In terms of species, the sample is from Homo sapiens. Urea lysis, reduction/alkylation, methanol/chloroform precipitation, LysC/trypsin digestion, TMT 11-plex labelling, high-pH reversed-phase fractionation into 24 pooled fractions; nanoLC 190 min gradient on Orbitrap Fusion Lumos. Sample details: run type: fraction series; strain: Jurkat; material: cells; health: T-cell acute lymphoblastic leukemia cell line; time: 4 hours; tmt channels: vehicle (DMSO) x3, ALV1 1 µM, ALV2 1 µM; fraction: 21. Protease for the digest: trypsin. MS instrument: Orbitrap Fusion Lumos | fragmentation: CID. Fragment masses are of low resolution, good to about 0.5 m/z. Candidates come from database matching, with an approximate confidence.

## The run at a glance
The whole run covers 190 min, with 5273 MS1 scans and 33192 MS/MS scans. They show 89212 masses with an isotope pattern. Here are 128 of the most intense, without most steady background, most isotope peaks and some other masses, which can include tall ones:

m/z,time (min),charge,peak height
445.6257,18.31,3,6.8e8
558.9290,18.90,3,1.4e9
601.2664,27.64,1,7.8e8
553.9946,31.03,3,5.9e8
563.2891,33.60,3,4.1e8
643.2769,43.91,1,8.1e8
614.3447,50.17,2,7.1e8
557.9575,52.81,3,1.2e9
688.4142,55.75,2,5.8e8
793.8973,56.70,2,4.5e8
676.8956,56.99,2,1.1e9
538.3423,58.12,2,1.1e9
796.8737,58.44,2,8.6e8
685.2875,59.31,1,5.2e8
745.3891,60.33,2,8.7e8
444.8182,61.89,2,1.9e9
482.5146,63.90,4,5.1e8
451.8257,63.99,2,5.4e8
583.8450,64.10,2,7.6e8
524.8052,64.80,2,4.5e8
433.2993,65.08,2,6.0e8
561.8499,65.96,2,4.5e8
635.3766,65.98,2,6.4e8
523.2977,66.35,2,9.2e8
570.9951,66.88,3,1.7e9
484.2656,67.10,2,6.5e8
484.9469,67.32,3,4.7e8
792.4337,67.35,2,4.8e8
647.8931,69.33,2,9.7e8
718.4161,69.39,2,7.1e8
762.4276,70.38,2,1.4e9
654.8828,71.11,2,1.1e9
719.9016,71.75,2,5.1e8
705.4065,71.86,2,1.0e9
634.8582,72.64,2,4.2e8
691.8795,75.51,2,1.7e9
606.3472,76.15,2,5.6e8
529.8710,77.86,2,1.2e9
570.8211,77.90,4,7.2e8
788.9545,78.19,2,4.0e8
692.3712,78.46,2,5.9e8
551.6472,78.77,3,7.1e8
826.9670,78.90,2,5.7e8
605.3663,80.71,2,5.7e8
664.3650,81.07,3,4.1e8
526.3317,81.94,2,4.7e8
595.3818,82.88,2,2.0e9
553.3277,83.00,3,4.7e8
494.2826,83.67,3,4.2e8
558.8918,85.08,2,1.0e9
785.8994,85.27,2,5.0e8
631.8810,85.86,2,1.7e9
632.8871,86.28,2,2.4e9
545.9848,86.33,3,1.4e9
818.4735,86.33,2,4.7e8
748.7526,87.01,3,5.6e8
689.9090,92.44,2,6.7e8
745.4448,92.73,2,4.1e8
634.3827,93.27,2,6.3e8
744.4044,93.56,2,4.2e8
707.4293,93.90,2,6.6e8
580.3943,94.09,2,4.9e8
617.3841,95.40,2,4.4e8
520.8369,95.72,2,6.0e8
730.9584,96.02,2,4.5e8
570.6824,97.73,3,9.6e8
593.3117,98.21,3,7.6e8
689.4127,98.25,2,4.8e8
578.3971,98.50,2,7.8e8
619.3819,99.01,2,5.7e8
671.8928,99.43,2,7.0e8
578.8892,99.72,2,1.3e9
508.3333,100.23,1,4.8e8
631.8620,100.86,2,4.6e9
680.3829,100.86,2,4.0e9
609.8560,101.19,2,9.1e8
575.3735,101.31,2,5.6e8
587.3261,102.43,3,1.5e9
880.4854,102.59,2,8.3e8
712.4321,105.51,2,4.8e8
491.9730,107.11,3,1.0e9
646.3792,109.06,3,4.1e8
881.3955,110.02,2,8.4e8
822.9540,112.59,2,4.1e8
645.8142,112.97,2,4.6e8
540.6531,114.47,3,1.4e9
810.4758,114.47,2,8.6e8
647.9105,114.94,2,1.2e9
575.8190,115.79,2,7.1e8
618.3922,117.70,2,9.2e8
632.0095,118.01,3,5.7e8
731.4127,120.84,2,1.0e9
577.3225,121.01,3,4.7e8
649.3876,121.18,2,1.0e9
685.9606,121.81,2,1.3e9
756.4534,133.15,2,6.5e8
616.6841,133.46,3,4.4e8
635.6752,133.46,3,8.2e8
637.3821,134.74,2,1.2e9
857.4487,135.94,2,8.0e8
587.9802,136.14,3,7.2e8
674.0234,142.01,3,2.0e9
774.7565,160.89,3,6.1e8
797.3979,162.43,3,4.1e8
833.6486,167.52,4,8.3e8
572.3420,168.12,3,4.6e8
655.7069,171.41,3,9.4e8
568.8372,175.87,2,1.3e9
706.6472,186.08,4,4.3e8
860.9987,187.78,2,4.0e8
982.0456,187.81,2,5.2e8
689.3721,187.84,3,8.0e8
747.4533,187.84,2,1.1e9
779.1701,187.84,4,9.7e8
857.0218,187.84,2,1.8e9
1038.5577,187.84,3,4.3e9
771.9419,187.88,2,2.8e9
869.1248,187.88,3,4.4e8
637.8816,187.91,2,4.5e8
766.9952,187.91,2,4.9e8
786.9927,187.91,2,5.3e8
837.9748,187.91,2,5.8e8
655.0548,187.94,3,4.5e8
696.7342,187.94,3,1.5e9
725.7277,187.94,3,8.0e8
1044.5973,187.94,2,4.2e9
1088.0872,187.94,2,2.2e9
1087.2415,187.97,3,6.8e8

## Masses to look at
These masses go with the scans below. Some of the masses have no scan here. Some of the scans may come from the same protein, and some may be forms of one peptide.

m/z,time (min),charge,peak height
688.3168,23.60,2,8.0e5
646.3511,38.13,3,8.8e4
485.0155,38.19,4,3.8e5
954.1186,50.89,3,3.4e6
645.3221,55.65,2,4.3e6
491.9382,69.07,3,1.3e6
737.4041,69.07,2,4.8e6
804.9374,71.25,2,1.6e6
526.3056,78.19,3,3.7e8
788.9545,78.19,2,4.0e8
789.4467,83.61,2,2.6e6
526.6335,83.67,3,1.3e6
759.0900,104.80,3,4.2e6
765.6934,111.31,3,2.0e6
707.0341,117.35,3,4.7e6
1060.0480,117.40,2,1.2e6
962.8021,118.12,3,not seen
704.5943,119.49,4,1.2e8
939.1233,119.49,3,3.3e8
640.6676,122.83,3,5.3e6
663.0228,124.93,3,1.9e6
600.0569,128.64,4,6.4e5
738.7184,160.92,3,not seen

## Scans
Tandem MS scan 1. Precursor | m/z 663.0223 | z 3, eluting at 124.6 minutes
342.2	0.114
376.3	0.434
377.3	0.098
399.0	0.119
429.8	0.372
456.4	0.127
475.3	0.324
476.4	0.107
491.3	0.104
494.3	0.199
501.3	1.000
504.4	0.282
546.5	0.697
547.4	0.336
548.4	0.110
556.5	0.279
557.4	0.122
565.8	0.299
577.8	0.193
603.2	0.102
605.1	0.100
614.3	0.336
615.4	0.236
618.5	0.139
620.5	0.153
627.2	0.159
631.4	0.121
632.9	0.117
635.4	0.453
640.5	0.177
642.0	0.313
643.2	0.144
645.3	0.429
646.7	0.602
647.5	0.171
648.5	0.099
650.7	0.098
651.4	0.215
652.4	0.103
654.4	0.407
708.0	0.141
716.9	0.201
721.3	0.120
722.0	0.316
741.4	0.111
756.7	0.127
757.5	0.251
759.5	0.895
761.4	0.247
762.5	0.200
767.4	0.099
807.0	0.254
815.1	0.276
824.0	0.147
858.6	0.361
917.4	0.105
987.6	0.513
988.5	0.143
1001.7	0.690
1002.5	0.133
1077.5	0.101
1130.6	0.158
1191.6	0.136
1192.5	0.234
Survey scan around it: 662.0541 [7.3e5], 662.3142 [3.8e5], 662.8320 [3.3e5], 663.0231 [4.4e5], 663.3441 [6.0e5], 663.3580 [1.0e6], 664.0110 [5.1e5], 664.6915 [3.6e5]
Marked peaks: no assignments
Suggested sequence: unknown

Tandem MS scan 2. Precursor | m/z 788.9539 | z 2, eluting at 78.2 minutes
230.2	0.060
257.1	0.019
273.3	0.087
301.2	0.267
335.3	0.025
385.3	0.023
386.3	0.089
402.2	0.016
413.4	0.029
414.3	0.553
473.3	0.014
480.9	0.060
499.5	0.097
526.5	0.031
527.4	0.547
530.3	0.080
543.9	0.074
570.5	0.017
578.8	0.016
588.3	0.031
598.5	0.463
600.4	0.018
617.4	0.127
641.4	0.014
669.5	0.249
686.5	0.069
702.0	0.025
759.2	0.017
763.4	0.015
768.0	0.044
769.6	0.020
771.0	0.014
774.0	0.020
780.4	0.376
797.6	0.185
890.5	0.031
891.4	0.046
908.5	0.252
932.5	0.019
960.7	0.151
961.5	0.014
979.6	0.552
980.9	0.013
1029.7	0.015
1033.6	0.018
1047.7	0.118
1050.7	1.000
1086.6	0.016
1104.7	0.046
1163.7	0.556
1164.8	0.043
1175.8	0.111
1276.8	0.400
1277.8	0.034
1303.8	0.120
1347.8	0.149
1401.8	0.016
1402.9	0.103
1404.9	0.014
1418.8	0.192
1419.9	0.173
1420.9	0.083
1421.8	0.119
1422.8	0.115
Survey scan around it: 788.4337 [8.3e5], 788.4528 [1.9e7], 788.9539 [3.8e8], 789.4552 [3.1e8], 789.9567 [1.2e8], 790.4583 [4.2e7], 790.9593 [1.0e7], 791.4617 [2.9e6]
Marked peaks: 473.3 is y4, 530.3 is y5 +G, 617.4 is y6 +S, 908.5 is y8 +QY, 979.6 is y9 +A, 1050.7 is y10 +A, 1163.7 is y11 +I, 1276.8 is y12 +L, 301.2 is b1 +(+229.16)-A, 414.3 is b2 +L, 527.4 is b3 +I, 598.5 is b4 +A, 669.5 is b5 +A, 797.6 is b6 +Q, 960.7 is b7 +Y, 1047.7 is b8 +S, 1104.7 is b9 +G, 1175.8 is b10 +A, 1303.8 is b11 +Q, 1402.9 is b12 +V, 385.3 is y3-NH3, 890.5 is y8-H2O, 891.4 is y8-NH3, 273.3 is a1, 386.3 is a2, 499.5 is a3, 769.6 is a6, 1164.8 is y11 isotope, 1277.8 is y12 isotope
Suggested sequence: (+229.16)-ALIAAQYSGAQVR - 0.99
From: Elongation factor 1-gamma (EEF1G, P26641)

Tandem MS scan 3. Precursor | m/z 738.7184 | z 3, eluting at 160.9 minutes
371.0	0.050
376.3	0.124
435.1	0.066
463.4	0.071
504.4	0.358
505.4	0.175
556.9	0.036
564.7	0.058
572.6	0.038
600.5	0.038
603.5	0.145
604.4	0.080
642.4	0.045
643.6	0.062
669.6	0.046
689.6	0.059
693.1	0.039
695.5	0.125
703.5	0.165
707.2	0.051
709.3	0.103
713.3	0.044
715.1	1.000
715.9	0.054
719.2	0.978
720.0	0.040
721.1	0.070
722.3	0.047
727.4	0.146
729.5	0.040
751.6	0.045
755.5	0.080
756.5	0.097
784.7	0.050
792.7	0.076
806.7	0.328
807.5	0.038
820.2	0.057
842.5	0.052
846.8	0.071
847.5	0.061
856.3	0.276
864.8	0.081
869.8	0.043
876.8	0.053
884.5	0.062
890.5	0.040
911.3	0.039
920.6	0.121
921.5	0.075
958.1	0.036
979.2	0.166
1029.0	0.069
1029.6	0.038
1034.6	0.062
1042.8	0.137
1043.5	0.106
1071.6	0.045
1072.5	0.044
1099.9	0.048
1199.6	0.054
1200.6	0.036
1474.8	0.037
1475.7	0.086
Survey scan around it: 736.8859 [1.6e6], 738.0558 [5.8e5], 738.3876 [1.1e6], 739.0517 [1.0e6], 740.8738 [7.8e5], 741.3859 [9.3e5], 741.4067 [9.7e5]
Marked peaks: 504.4 is y3 +GK(+229.16)A, 603.5 is y4 +V, 572.6 is y9++, 669.6 is b3 +(+229.16)-EYF, 756.5 is b4 +S, 1071.6 is b6 +WE, 1199.6 is b8 +GA, 600.5 is b8++, 1474.8 is b10 +FQ, 806.7 is b11++ +H, 856.3 is b12++ +V, 884.5 is b13++ +G, 709.3 is b14+++ +K(+229.16), 1043.5 is a6, 1200.6 is b8 isotope
Suggested sequence: (+229.16)-EYFSWEGAFQHVGK(+229.16)A - 0.99
From: Elongation factor 1-gamma (EEF1G, P26641)

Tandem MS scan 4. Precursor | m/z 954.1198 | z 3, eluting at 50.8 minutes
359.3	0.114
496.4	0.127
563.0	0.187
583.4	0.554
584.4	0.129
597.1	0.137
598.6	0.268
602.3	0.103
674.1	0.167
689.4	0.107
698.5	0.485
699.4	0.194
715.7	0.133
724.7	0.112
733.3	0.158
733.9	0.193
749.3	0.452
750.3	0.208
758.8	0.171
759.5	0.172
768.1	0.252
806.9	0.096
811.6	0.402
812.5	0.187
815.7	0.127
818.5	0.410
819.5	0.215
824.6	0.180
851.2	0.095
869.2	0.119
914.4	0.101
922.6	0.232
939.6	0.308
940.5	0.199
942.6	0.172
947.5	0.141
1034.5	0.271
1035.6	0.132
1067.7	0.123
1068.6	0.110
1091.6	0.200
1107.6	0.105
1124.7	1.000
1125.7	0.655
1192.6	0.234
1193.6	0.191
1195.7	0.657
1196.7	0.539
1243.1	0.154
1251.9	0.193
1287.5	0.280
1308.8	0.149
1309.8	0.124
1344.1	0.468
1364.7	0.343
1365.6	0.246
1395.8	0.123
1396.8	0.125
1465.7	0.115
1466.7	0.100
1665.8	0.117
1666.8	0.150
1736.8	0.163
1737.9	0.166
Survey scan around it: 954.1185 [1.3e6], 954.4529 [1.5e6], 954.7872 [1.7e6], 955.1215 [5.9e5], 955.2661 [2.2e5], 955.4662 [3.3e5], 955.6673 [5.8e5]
Marked peaks: 496.4 is y4, 583.4 is y5 +S, 698.5 is y6 +D, 811.6 is y7 +L, 939.6 is y8 +Q, 1067.7 is y9 +Q, 1124.7 is y10 +G, 563.0 is y10++, 1195.7 is y11 +A, 598.6 is y11++, 1308.8 is y12 +L, 1395.8 is y13 +S, 749.3 is y14++ +T, 806.9 is y15++ +D, 914.4 is y18++ +GTG, 602.3 is b3 +(+229.16)-EEN, 689.4 is b4 +S, 818.5 is b5 +E, 947.5 is b6 +E, 1034.5 is b7 +S, 1091.6 is b8 +G, 1192.6 is b9 +T, 597.1 is b9++, 1364.7 is b11 +GD, 1465.7 is b12 +T, 733.3 is b12++, 1665.8 is b14 +SL, 1736.8 is b15 +A, 869.2 is b15++, 1287.5 is b23++, 922.6 is y8-NH3, 1107.6 is y10-NH3, 768.1 is b13-H2O++, 824.6 is b14-H2O++, 359.3 is b1 or y3, 1251.9 is y24++ or b22++, 699.4 is y6 isotope, 812.5 is y7 isotope, 819.5 is b5 isotope, 940.5 is y8 isotope, 1035.6 is b7 isotope, 1125.7 is y10 isotope, 1193.6 is b9 isotope, 1196.7 is y11 isotope, 1309.8 is y12 isotope, 1365.6 is b11 isotope, 1396.8 is y13 isotope, 1466.7 is b12 isotope, 1666.8 is b14 isotope, 1737.9 is b15 isotope
Suggested sequence: (+229.16)-EENSEESGTGDTSLAGQQLDSHALR - 0.99
From: BTB/POZ domain-containing protein 9 (BTBD9, Q96Q07)

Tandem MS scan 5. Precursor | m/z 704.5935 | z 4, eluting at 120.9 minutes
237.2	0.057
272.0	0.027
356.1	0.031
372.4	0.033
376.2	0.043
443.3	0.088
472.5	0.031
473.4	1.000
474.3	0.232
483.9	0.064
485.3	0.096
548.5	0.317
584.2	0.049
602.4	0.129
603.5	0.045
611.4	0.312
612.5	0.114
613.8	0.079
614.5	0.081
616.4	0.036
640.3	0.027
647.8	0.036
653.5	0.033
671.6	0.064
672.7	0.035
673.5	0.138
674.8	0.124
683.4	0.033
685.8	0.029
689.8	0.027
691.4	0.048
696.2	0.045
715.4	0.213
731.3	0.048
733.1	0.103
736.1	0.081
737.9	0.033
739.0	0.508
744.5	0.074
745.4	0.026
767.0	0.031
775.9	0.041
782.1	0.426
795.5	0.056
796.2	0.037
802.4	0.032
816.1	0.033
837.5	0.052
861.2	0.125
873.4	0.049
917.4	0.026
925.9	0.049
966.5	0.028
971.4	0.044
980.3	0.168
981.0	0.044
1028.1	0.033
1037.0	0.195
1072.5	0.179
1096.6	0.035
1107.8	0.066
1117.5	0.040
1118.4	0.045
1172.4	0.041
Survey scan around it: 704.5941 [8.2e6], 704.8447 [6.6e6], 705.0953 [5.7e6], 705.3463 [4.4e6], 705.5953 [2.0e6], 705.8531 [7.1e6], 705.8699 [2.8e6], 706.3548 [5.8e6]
Marked peaks: 473.4 is y2 +PK(+229.16), 237.2 is y2++, 602.4 is y3 +E, 673.5 is y4 +A, 744.5 is y5 +A, 737.9 is y11++, 795.5 is y12++ +D, 861.2 is y13++ +M, 372.4 is b2 +(+229.16)-AA, 443.3 is b3 +A, 611.4 is b5 +PA, 837.5 is b7 +PE, 966.5 is b8 +E, 548.5 is b9++ +E, 736.1 is b12++ +MDE, 816.1 is b13++ +C(+57.02), 980.3 is b16++ +EQA, 1037.0 is b17++ +L, 474.3 is y2 isotope, 603.5 is y3 isotope, 612.5 is b5 isotope, 745.4 is y5 isotope
Suggested sequence: (+229.16)-AAAPAPEEEMDEC(+57.02)EQALAAEPK(+229.16) - 0.99
From: Elongation factor 1-gamma (EEF1G, P26641)

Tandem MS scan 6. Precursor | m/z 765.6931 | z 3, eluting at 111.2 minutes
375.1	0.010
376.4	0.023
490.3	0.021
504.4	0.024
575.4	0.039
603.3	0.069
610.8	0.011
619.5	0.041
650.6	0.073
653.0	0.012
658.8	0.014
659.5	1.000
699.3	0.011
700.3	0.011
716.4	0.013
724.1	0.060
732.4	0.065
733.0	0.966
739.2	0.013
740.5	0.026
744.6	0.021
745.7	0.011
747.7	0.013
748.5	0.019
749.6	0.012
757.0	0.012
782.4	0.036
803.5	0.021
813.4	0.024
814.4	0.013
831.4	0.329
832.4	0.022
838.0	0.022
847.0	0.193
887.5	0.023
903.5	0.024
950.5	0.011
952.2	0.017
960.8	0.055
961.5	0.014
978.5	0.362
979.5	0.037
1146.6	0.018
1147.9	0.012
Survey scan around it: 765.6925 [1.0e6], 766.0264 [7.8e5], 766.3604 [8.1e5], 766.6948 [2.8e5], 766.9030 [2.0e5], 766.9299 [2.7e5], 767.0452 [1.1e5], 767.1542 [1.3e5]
Marked peaks: 376.4 is y1 +K(+229.16), 504.4 is y2 +Q, 619.5 is y3 +D, 659.5 is y10++, 733.0 is y11++ +F, 782.4 is y12++ +V, 847.0 is y13++ +E, 903.5 is y14++ +I, 490.3 is b4, 603.3 is b5 +I, 732.4 is b6 +E, 831.4 is b7 +V, 978.5 is b8 +F, 1146.6 is b10 +PA, 650.6 is y10-H2O++, 838.0 is y13-H2O++, 813.4 is b7-H2O, 887.5 is b16-H2O++, 803.5 is a7, 814.4 is b7-H2O isotope, 832.4 is b7 isotope, 979.5 is b8 isotope
Suggested sequence: DC(+57.02)VDIEVFPAGENTEDQK(+229.16) - 0.99
From: Leucine-rich repeat flightless-interacting protein 1 (LRRFIP1, Q32MZ4)

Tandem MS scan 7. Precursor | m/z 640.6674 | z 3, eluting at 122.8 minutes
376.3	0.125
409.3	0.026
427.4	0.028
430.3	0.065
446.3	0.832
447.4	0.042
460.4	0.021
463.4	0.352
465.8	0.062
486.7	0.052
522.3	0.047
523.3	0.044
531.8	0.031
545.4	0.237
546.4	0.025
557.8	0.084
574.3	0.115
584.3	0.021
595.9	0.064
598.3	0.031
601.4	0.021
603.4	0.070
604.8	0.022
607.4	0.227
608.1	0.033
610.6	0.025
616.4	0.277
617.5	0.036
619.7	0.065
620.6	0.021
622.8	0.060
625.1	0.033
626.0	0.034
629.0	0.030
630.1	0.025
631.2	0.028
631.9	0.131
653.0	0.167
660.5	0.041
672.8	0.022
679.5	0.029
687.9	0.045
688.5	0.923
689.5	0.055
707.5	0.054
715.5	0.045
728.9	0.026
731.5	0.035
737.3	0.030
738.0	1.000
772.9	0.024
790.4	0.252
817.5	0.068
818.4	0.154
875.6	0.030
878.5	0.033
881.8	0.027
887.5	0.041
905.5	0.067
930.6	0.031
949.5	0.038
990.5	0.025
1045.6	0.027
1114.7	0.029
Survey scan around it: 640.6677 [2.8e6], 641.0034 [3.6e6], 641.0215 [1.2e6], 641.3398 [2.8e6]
Marked peaks: 446.3 is y4, 545.4 is y5 +V, 616.4 is y6 +A, 715.5 is y7 +V, 875.6 is y8 +C(+57.02), 990.5 is y9 +D, 817.5 is b5, 930.6 is b6 +L, 1045.6 is b7 +D, 653.0 is b9++ +C(+57.02)V, 688.5 is b10++ +A, 738.0 is b11++ +V, 607.4 is y11-H2O++, 447.4 is y4 isotope, 546.4 is y5 isotope, 617.5 is y6 isotope
Suggested sequence: (+229.16)-MQSLQLDC(+57.02)VAVPSSR - 0.99
From: Receptor-interacting serine/threonine-protein kinase 1 (RIPK1, Q13546)

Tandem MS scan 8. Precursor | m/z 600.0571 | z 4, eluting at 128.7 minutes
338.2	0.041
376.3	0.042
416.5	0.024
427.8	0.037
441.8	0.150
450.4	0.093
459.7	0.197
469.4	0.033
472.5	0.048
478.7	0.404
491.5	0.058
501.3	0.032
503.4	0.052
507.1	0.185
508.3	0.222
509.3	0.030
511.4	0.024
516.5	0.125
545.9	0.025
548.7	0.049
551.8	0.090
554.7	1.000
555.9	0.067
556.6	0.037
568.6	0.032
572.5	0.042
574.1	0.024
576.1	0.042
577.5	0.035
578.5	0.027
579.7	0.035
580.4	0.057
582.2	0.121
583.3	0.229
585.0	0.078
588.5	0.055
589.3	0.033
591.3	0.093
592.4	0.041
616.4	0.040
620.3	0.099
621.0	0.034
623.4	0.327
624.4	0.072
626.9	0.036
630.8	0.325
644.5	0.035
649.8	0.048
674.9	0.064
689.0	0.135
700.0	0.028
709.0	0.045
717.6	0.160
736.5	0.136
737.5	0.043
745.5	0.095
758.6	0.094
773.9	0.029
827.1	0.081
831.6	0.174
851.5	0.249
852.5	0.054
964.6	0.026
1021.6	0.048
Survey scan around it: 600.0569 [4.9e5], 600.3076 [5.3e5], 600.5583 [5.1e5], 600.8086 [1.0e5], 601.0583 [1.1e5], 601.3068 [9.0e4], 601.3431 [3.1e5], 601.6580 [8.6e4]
Marked peaks: 338.2 is y2 +YR, 508.3 is y4 +GI, 623.4 is y5 +D, 736.5 is y6 +I, 851.5 is y7 +D, 964.6 is y8 +L, 1021.6 is y9 +G, 511.4 is y9++, 644.5 is y11++ +EH, 758.6 is y13++ +VE, 827.1 is y14++ +H, 551.8 is y14+++, 503.4 is b2 +(+229.16)-LC(+57.02), 616.4 is b3 +I, 745.5 is b4 +E, 441.8 is b5++ +H, 620.3 is b8++ +VEE, 689.0 is b9++ +H, 459.7 is b9+++, 717.6 is b10++ +G, 478.7 is b10+++, 773.9 is b11++ +L, 516.5 is b11+++, 831.6 is b12++ +D, 554.7 is b12+++, 630.8 is b14+++ +ID, 588.5 is a3, 509.3 is y4 isotope, 624.4 is y5 isotope, 737.5 is y6 isotope, 852.5 is y7 isotope
Suggested sequence: (+229.16)-LC(+57.02)IEHVEEHGLDIDGIYR - 0.99
From: Rho GTPase-activating protein 12 (ARHGAP12, Q8IWW6)

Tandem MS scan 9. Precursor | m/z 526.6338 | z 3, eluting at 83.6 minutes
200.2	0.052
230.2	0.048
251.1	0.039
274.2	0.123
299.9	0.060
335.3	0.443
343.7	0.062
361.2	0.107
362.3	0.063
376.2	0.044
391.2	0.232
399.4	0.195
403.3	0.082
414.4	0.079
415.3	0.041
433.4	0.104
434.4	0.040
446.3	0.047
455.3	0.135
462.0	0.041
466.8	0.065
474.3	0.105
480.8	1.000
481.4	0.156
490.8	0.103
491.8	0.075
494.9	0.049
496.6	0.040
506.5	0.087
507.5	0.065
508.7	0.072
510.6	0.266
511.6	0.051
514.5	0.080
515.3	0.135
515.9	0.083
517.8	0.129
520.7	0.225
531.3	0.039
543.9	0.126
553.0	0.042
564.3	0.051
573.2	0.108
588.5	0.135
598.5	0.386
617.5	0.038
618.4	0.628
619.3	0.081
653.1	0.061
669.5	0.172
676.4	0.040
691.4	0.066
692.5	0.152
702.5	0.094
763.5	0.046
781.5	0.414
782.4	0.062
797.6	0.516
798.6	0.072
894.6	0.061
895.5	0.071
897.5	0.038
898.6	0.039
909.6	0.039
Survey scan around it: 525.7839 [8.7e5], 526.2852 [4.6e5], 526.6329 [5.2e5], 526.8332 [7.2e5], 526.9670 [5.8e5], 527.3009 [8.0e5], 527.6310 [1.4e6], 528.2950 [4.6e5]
Relative to scan 2, the neutral mass is about 0.99 Da heavier. Recurring here: scan 2's b2, b4, b5 and b6.
Marked peaks: 274.2 is y2 +VR, 403.3 is y3 +Q(+0.98), 474.3 is y4 +A, 531.3 is y5 +G, 618.4 is y6 +S, 781.5 is y7 +Y, 391.2 is y7++, 909.6 is y8 +Q, 455.3 is y8++, 490.8 is y9++ +A, 414.4 is b2 +(+229.16)-AL, 598.5 is b4 +IA, 669.5 is b5 +A, 335.3 is b5++, 797.6 is b6 +Q, 399.4 is b6++, 480.8 is b7++ +Y, 553.0 is b9++ +SG, 588.5 is b10++ +A, 653.1 is b11++ +Q(+0.98), 702.5 is b12++ +V, 763.5 is y7-H2O, 543.9 is b9-H2O++, 520.7 is precursor-H2O+++, 619.3 is y6 isotope, 782.4 is y7 isotope, 798.6 is b6 isotope
Suggested sequence: (+229.16)-ALIAAQYSGAQ(+0.98)VR - 0.99
From: Elongation factor 1-gamma (EEF1G, P26641)

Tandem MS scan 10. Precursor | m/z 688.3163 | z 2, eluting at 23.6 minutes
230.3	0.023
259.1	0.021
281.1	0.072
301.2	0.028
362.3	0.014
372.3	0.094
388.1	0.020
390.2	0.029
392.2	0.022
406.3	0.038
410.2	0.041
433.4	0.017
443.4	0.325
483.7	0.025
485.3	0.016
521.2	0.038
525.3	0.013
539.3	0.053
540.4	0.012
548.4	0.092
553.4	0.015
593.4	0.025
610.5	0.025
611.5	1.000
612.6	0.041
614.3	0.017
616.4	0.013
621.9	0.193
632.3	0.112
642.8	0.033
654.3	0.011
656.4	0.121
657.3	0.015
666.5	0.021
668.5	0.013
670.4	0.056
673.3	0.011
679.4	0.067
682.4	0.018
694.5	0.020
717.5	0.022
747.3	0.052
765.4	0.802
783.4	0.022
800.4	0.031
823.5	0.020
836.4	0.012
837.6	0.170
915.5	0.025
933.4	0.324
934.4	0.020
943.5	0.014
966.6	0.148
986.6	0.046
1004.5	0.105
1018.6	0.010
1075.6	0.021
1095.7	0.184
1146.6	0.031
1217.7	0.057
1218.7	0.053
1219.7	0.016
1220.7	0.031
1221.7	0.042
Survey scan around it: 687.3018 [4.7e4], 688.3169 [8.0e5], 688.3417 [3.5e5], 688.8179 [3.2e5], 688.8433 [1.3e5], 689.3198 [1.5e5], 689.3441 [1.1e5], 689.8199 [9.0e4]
Relative to scan 5, this peptide measures about 1439.73 Da lighter. The peaks in common include that scan's b2, b3, b5, b7 and b8.
Marked peaks: 281.1 is y2 +M(+15.99)D, 410.2 is y3 +E, 539.3 is y4 +E, 765.4 is y6 +PE, 933.4 is y8 +PA, 1004.5 is y9 +A, 1075.6 is y10 +A, 301.2 is b1 +(+229.16)-A, 372.3 is b2 +A, 443.4 is b3 +A, 611.5 is b5 +PA, 837.6 is b7 +PE, 966.6 is b8 +E, 1095.7 is b9 +E, 392.2 is y3-H2O, 521.2 is y4-H2O, 747.3 is y6-H2O, 915.5 is y8-H2O, 986.6 is y9-H2O, 593.4 is b5-H2O, 679.4 is precursor-H2O++, 612.6 is b5 isotope, 934.4 is y8 isotope
Suggested sequence: (+229.16)-AAAPAPEEEM(+15.99)D - 0.99
From: Elongation factor 1-gamma (EEF1G, P26641)

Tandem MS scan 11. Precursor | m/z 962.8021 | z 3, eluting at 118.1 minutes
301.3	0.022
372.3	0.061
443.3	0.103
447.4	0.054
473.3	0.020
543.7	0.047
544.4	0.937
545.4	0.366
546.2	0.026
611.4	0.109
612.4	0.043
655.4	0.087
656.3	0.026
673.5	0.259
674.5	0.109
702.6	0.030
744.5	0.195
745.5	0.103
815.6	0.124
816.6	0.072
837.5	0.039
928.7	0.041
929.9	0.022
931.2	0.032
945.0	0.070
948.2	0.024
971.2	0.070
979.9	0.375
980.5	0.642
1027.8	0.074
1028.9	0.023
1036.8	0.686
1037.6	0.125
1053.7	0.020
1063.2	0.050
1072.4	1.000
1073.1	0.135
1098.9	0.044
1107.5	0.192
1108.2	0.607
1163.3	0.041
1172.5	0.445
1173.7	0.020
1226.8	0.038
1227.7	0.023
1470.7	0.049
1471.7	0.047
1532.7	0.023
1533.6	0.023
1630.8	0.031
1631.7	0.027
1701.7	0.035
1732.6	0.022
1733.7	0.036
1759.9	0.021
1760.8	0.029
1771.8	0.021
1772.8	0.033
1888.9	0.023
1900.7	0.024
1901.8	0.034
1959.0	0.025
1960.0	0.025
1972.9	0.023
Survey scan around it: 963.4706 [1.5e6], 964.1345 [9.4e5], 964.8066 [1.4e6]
Relative to scan 5, the neutral mass is about 71.04 Da heavier. The peaks in common include scan 5's b2, b3, b5, b7, b16++ and b17++. Shifted by that mass: that scan's y2 to 544.4 (y3 here), y3 to 673.5 (y4 here), y4 to 744.5 (y5 here), y5 to 815.6 (y6 here).
Marked peaks: 447.4 is y2 +K(+229.16)A, 544.4 is y3 +P, 673.5 is y4 +E, 744.5 is y5 +A, 815.6 is y6 +A, 928.7 is y7 +L, 301.3 is b1 +(+229.16)-A, 372.3 is b2 +A, 443.3 is b3 +A, 611.4 is b5 +PA, 837.5 is b7 +PE, 1470.7 is b12, 1630.8 is b13 +C(+57.02), 1759.9 is b14 +E, 1959.0 is b16 +QA, 979.9 is b16++, 1036.8 is b17++ +L, 1072.4 is b18++ +A, 1107.5 is b19++ +A, 1172.5 is b20++ +E, 655.4 is y4-H2O, 545.4 is y3 isotope, 612.4 is b5 isotope, 656.3 is y4-H2O isotope, 674.5 is y4 isotope, 745.5 is y5 isotope, 816.6 is y6 isotope, 929.9 is y7 isotope, 1471.7 is b12 isotope, 1631.7 is b13 isotope, 1960.0 is b16 isotope
Suggested sequence: (+229.16)-AAAPAPEEEMDEC(+57.02)EQALAAEPK(+229.16)A - 0.99
From: Elongation factor 1-gamma (EEF1G, P26641)

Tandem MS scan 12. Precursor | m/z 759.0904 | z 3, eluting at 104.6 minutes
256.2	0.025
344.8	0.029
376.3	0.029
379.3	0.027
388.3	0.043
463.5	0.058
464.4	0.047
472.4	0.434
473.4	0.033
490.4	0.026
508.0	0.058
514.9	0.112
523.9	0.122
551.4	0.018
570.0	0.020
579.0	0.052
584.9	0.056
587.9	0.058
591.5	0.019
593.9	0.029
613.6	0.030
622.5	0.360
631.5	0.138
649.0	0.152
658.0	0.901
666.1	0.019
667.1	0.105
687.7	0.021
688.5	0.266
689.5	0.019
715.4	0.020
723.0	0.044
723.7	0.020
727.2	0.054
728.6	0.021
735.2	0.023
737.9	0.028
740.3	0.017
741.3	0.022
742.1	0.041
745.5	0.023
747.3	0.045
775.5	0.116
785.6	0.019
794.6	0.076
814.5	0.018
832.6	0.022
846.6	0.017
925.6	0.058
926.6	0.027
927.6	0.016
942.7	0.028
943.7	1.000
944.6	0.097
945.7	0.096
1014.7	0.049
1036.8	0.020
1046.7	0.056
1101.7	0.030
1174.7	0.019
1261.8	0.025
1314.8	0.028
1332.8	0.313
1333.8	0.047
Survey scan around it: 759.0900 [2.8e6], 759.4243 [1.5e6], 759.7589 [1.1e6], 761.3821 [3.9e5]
Marked peaks: 376.3 is y1 +K(+229.16), 490.4 is y2 +N, 591.5 is y3 +T, 688.5 is y4 +P, 775.5 is y5 +S, 388.3 is y5++, 846.6 is y6 +A, 943.7 is y7 +P, 1014.7 is y8 +A, 508.0 is y8++, 1101.7 is y9 +S, 745.5 is b5, 832.6 is b6 +S, 1046.7 is b8 +LT, 523.9 is b8++, 1174.7 is b9 +Q, 587.9 is b9++, 1261.8 is b10 +S, 631.5 is b10++, 1332.8 is b11 +A, 667.1 is b11++, 794.6 is b14++ +PAS, 925.6 is y7-H2O, 579.0 is b9-H2O++, 622.5 is b10-H2O++, 1314.8 is b11-H2O, 658.0 is b11-H2O++, 742.1 is b13-H2O++, 472.4 is y2-H2O or y7++, 689.5 is y4 isotope, 944.6 is y7 isotope, 1333.8 is b11 isotope
Suggested sequence: (+229.16)-VLDTSSLTQSAPASPTNK(+229.16) - 0.99
From: Regulatory-associated protein of mTOR (RPTOR, Q8N122)

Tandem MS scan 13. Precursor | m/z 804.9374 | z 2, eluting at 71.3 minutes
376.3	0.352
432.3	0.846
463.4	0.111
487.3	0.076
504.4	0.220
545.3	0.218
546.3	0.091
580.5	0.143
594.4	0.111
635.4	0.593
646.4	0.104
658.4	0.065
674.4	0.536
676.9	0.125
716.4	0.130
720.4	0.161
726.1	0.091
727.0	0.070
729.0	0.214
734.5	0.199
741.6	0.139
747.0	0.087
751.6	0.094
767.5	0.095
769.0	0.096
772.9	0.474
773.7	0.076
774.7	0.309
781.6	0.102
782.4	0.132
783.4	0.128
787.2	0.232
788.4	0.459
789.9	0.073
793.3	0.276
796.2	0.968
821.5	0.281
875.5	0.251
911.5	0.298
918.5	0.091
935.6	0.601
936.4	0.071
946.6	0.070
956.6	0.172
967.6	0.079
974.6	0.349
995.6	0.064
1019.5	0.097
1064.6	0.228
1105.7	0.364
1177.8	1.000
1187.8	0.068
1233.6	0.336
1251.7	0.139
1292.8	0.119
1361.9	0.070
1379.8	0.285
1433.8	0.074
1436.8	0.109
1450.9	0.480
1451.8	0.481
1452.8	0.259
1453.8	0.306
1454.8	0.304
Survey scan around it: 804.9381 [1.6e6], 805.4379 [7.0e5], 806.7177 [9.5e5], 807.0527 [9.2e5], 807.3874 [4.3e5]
Marked peaks: 376.3 is y1 +K(+229.16), 504.4 is y2 +Q, 635.4 is y3 +M, 734.5 is y4 +V, 821.5 is y5 +S, 935.6 is y6 +N, 1064.6 is y7 +E, 1177.8 is y8 +L, 1292.8 is y9 +D, 432.3 is b2 +(+229.16)-SD, 545.3 is b3 +L, 674.4 is b4 +E, 788.4 is b5 +N, 875.5 is b6 +S, 974.6 is b7 +V, 1105.7 is b8 +M, 1233.6 is b9 +Q, 487.3 is y2-NH3, 716.4 is y4-H2O, 918.5 is y6-NH3, 580.5 is y8-H2O++, 956.6 is b7-H2O, 646.4 is a4, 946.6 is a7, 796.2 is precursor-H2O++, 546.3 is b3 isotope, 936.4 is y6 isotope
Suggested sequence: (+229.16)-SDLENSVMQK(+229.16) - 0.99
From: BEN domain-containing protein 5 (BEND5, Q7L4P6)

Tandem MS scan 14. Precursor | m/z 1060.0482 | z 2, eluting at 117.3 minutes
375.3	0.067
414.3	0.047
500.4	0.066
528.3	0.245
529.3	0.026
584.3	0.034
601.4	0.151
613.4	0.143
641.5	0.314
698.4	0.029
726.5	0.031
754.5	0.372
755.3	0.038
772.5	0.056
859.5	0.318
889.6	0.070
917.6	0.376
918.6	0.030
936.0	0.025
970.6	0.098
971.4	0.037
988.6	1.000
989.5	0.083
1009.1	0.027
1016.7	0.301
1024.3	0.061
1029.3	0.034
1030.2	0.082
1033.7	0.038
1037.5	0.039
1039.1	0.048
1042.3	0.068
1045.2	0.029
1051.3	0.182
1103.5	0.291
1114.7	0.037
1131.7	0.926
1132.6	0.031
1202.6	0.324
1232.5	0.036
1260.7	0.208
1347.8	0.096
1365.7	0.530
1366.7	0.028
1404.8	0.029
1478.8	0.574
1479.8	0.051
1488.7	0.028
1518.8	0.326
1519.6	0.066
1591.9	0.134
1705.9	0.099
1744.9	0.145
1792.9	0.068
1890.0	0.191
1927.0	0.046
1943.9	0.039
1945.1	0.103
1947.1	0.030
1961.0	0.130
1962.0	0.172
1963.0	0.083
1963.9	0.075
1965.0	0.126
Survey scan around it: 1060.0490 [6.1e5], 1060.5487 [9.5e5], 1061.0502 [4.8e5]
Marked peaks: 375.3 is y3 +SIR, 601.4 is y5 +PE, 772.5 is y7 +GN, 859.5 is y8 +S, 988.6 is y9 +E, 1103.5 is y10 +D, 1202.6 is y11 +V, 1365.7 is y12 +Y, 1478.8 is y13 +L, 1591.9 is y14 +I, 1705.9 is y15 +N, 1792.9 is y16 +S, 414.3 is b2 +(+229.16)-PS, 528.3 is b3 +N, 641.5 is b4 +I, 754.5 is b5 +L, 917.6 is b6 +Y, 1016.7 is b7 +V, 1131.7 is b8 +D, 1260.7 is b9 +E, 1347.8 is b10 +S, 1404.8 is b11 +G, 1518.8 is b12 +N, 1744.9 is b14 +PE, 1945.1 is b16 +SI, 584.3 is y5-NH3, 698.4 is y6-NH3, 970.6 is y9-H2O, 1114.7 is b8-NH3, 1927.0 is b16-H2O, 500.4 is a3, 613.4 is a4, 726.5 is a5, 889.6 is a6, 1051.3 is precursor-H2O++, 529.3 is b3 isotope, 918.6 is b6 isotope, 971.4 is y9-H2O isotope, 989.5 is y9 isotope, 1132.6 is b8 isotope, 1366.7 is y12 isotope, 1479.8 is y13 isotope, 1519.6 is b12 isotope
Suggested sequence: (+229.16)-PSNILYVDESGNPESIR - 0.99
From: Ribosomal protein S6 kinase alpha-3 (RPS6KA3, P51812)

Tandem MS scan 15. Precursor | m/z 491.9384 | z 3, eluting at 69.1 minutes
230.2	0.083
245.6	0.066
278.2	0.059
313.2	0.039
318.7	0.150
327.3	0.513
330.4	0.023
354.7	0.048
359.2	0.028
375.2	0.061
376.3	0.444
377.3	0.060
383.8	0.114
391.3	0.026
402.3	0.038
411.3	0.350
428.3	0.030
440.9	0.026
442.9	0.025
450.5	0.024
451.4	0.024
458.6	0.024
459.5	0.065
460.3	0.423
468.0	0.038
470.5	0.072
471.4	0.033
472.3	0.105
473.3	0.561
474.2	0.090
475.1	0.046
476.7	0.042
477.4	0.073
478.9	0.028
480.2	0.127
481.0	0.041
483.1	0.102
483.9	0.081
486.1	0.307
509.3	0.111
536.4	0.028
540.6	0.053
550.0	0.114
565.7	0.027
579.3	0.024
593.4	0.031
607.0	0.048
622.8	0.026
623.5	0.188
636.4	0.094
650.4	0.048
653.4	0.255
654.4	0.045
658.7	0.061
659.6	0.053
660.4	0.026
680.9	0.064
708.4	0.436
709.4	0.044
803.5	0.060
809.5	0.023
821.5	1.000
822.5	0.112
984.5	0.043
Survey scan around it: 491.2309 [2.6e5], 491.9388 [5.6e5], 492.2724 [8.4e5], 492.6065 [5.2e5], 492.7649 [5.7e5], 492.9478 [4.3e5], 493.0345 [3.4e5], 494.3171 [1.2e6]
Marked peaks: 376.3 is y1 +K(+229.16), 653.4 is y3 +YN, 327.3 is y3++, 383.8 is y4++ +L, 579.3 is b3 +(+229.16)-ADY, 708.4 is b4 +E, 821.5 is b5 +L, 411.3 is b5++, 984.5 is b6 +Y, 550.0 is b7++ +N, 472.3 is y2-H2O, 473.3 is y2-NH3, 636.4 is y3-NH3, 483.9 is b6-H2O++, 486.1 is precursor-H2O+++, 377.3 is y1 isotope, 474.2 is y2-NH3 isotope, 654.4 is y3 isotope, 709.4 is b4 isotope, 822.5 is b5 isotope
Suggested sequence: (+229.16)-ADYELYNK(+229.16) - 0.98
From: Ubiquitin carboxyl-terminal hydrolase 1 (USP1, O94782)

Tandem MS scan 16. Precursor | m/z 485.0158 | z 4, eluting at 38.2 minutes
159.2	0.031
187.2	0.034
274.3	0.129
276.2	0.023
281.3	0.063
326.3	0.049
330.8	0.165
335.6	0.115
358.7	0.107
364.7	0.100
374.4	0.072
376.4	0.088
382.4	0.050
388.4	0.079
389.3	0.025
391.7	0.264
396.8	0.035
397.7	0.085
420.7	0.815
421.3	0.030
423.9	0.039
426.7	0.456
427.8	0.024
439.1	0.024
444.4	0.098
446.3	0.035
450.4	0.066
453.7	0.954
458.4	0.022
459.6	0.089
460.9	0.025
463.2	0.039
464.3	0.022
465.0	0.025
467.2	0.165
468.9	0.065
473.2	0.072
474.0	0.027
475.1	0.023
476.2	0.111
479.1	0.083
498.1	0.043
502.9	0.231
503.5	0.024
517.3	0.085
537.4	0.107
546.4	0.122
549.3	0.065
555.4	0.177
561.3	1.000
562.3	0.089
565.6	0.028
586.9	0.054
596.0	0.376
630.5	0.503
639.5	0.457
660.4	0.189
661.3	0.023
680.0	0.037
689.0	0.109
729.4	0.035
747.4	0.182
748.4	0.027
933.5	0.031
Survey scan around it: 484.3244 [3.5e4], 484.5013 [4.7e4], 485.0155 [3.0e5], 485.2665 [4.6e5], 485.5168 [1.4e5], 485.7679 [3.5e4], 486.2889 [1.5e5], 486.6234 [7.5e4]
Marked peaks: 274.3 is y2 +VR, 446.3 is y4 +GD, 561.3 is y5 +N(+0.98), 660.4 is y6 +V, 330.8 is y6++, 747.4 is y7 +S, 423.9 is y8++ +V, 933.5 is y9 +S, 467.2 is y9++, 396.8 is b5++, 453.7 is b6++ +I, 502.9 is b7++ +V, 546.4 is b8++ +S, 364.7 is b8+++, 596.0 is b9++ +V, 397.7 is b9+++, 639.5 is b10++ +S, 426.7 is b10+++, 689.0 is b11++ +V, 555.4 is b14+++ +N(+0.98)GD, 729.4 is y7-H2O, 537.4 is b8-H2O++, 630.5 is b10-H2O++, 562.3 is y5 isotope, 661.3 is y6 isotope, 748.4 is y7 isotope
Suggested sequence: (+229.16)-RPDGHIVSVSVN(+0.98)GDVR - 0.95
From: Regulatory-associated protein of mTOR (RPTOR, Q8N122)

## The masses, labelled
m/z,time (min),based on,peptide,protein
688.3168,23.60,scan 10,(+229.16)-AAAPAPEEEM(+15.99)D,EEF1G
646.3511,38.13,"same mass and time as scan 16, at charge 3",(+229.16)-RPDGHIVSVSVN(+0.98)GDVR,RPTOR
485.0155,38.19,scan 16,(+229.16)-RPDGHIVSVSVN(+0.98)GDVR,RPTOR
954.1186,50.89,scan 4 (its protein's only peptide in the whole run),(+229.16)-EENSEESGTGDTSLAGQQLDSHALR,BTBD9 (rests on one peptide)
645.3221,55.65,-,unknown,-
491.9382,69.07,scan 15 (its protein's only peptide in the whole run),(+229.16)-ADYELYNK(+229.16),USP1 (rests on one peptide)
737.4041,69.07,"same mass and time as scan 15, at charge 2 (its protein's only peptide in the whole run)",(+229.16)-ADYELYNK(+229.16),USP1 (rests on one peptide)
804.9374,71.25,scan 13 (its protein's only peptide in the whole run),(+229.16)-SDLENSVMQK(+229.16),BEND5 (rests on one peptide)
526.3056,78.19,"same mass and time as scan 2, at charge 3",(+229.16)-ALIAAQYSGAQVR,EEF1G
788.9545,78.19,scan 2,(+229.16)-ALIAAQYSGAQVR,EEF1G
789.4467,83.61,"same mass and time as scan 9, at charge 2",(+229.16)-ALIAAQYSGAQ(+0.98)VR,EEF1G
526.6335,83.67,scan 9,(+229.16)-ALIAAQYSGAQ(+0.98)VR,EEF1G
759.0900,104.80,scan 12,(+229.16)-VLDTSSLTQSAPASPTNK(+229.16),RPTOR
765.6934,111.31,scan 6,DC(+57.02)VDIEVFPAGENTEDQK(+229.16),LRRFIP1
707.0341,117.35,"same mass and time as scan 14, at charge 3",(+229.16)-PSNILYVDESGNPESIR,RPS6KA3
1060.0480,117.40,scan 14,(+229.16)-PSNILYVDESGNPESIR,RPS6KA3
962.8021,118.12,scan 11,(+229.16)-AAAPAPEEEMDEC(+57.02)EQALAAEPK(+229.16)A,EEF1G
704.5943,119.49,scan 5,(+229.16)-AAAPAPEEEMDEC(+57.02)EQALAAEPK(+229.16),EEF1G
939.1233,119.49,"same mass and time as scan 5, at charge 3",(+229.16)-AAAPAPEEEMDEC(+57.02)EQALAAEPK(+229.16),EEF1G
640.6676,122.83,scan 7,(+229.16)-MQSLQLDC(+57.02)VAVPSSR,RIPK1
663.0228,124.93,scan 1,unknown,-
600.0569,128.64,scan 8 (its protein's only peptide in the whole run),(+229.16)-LC(+57.02)IEHVEEHGLDIDGIYR,ARHGAP12 (rests on one peptide)
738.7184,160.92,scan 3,(+229.16)-EYFSWEGAFQHVGK(+229.16)A,EEF1G

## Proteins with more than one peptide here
- Scans 2, 3, 5, 9, 10 and 11: 5 peptides of Elongation factor 1-gamma (EEF1G, P26641). These scans cover residues 18-30, 254-276 and 415-429 of its 437 residues.
- Scans 12 and 16: 2 peptides of Regulatory-associated protein of mTOR (RPTOR, Q8N122). These scans cover residues 850-867 and 1222-1237 of its 1335 residues.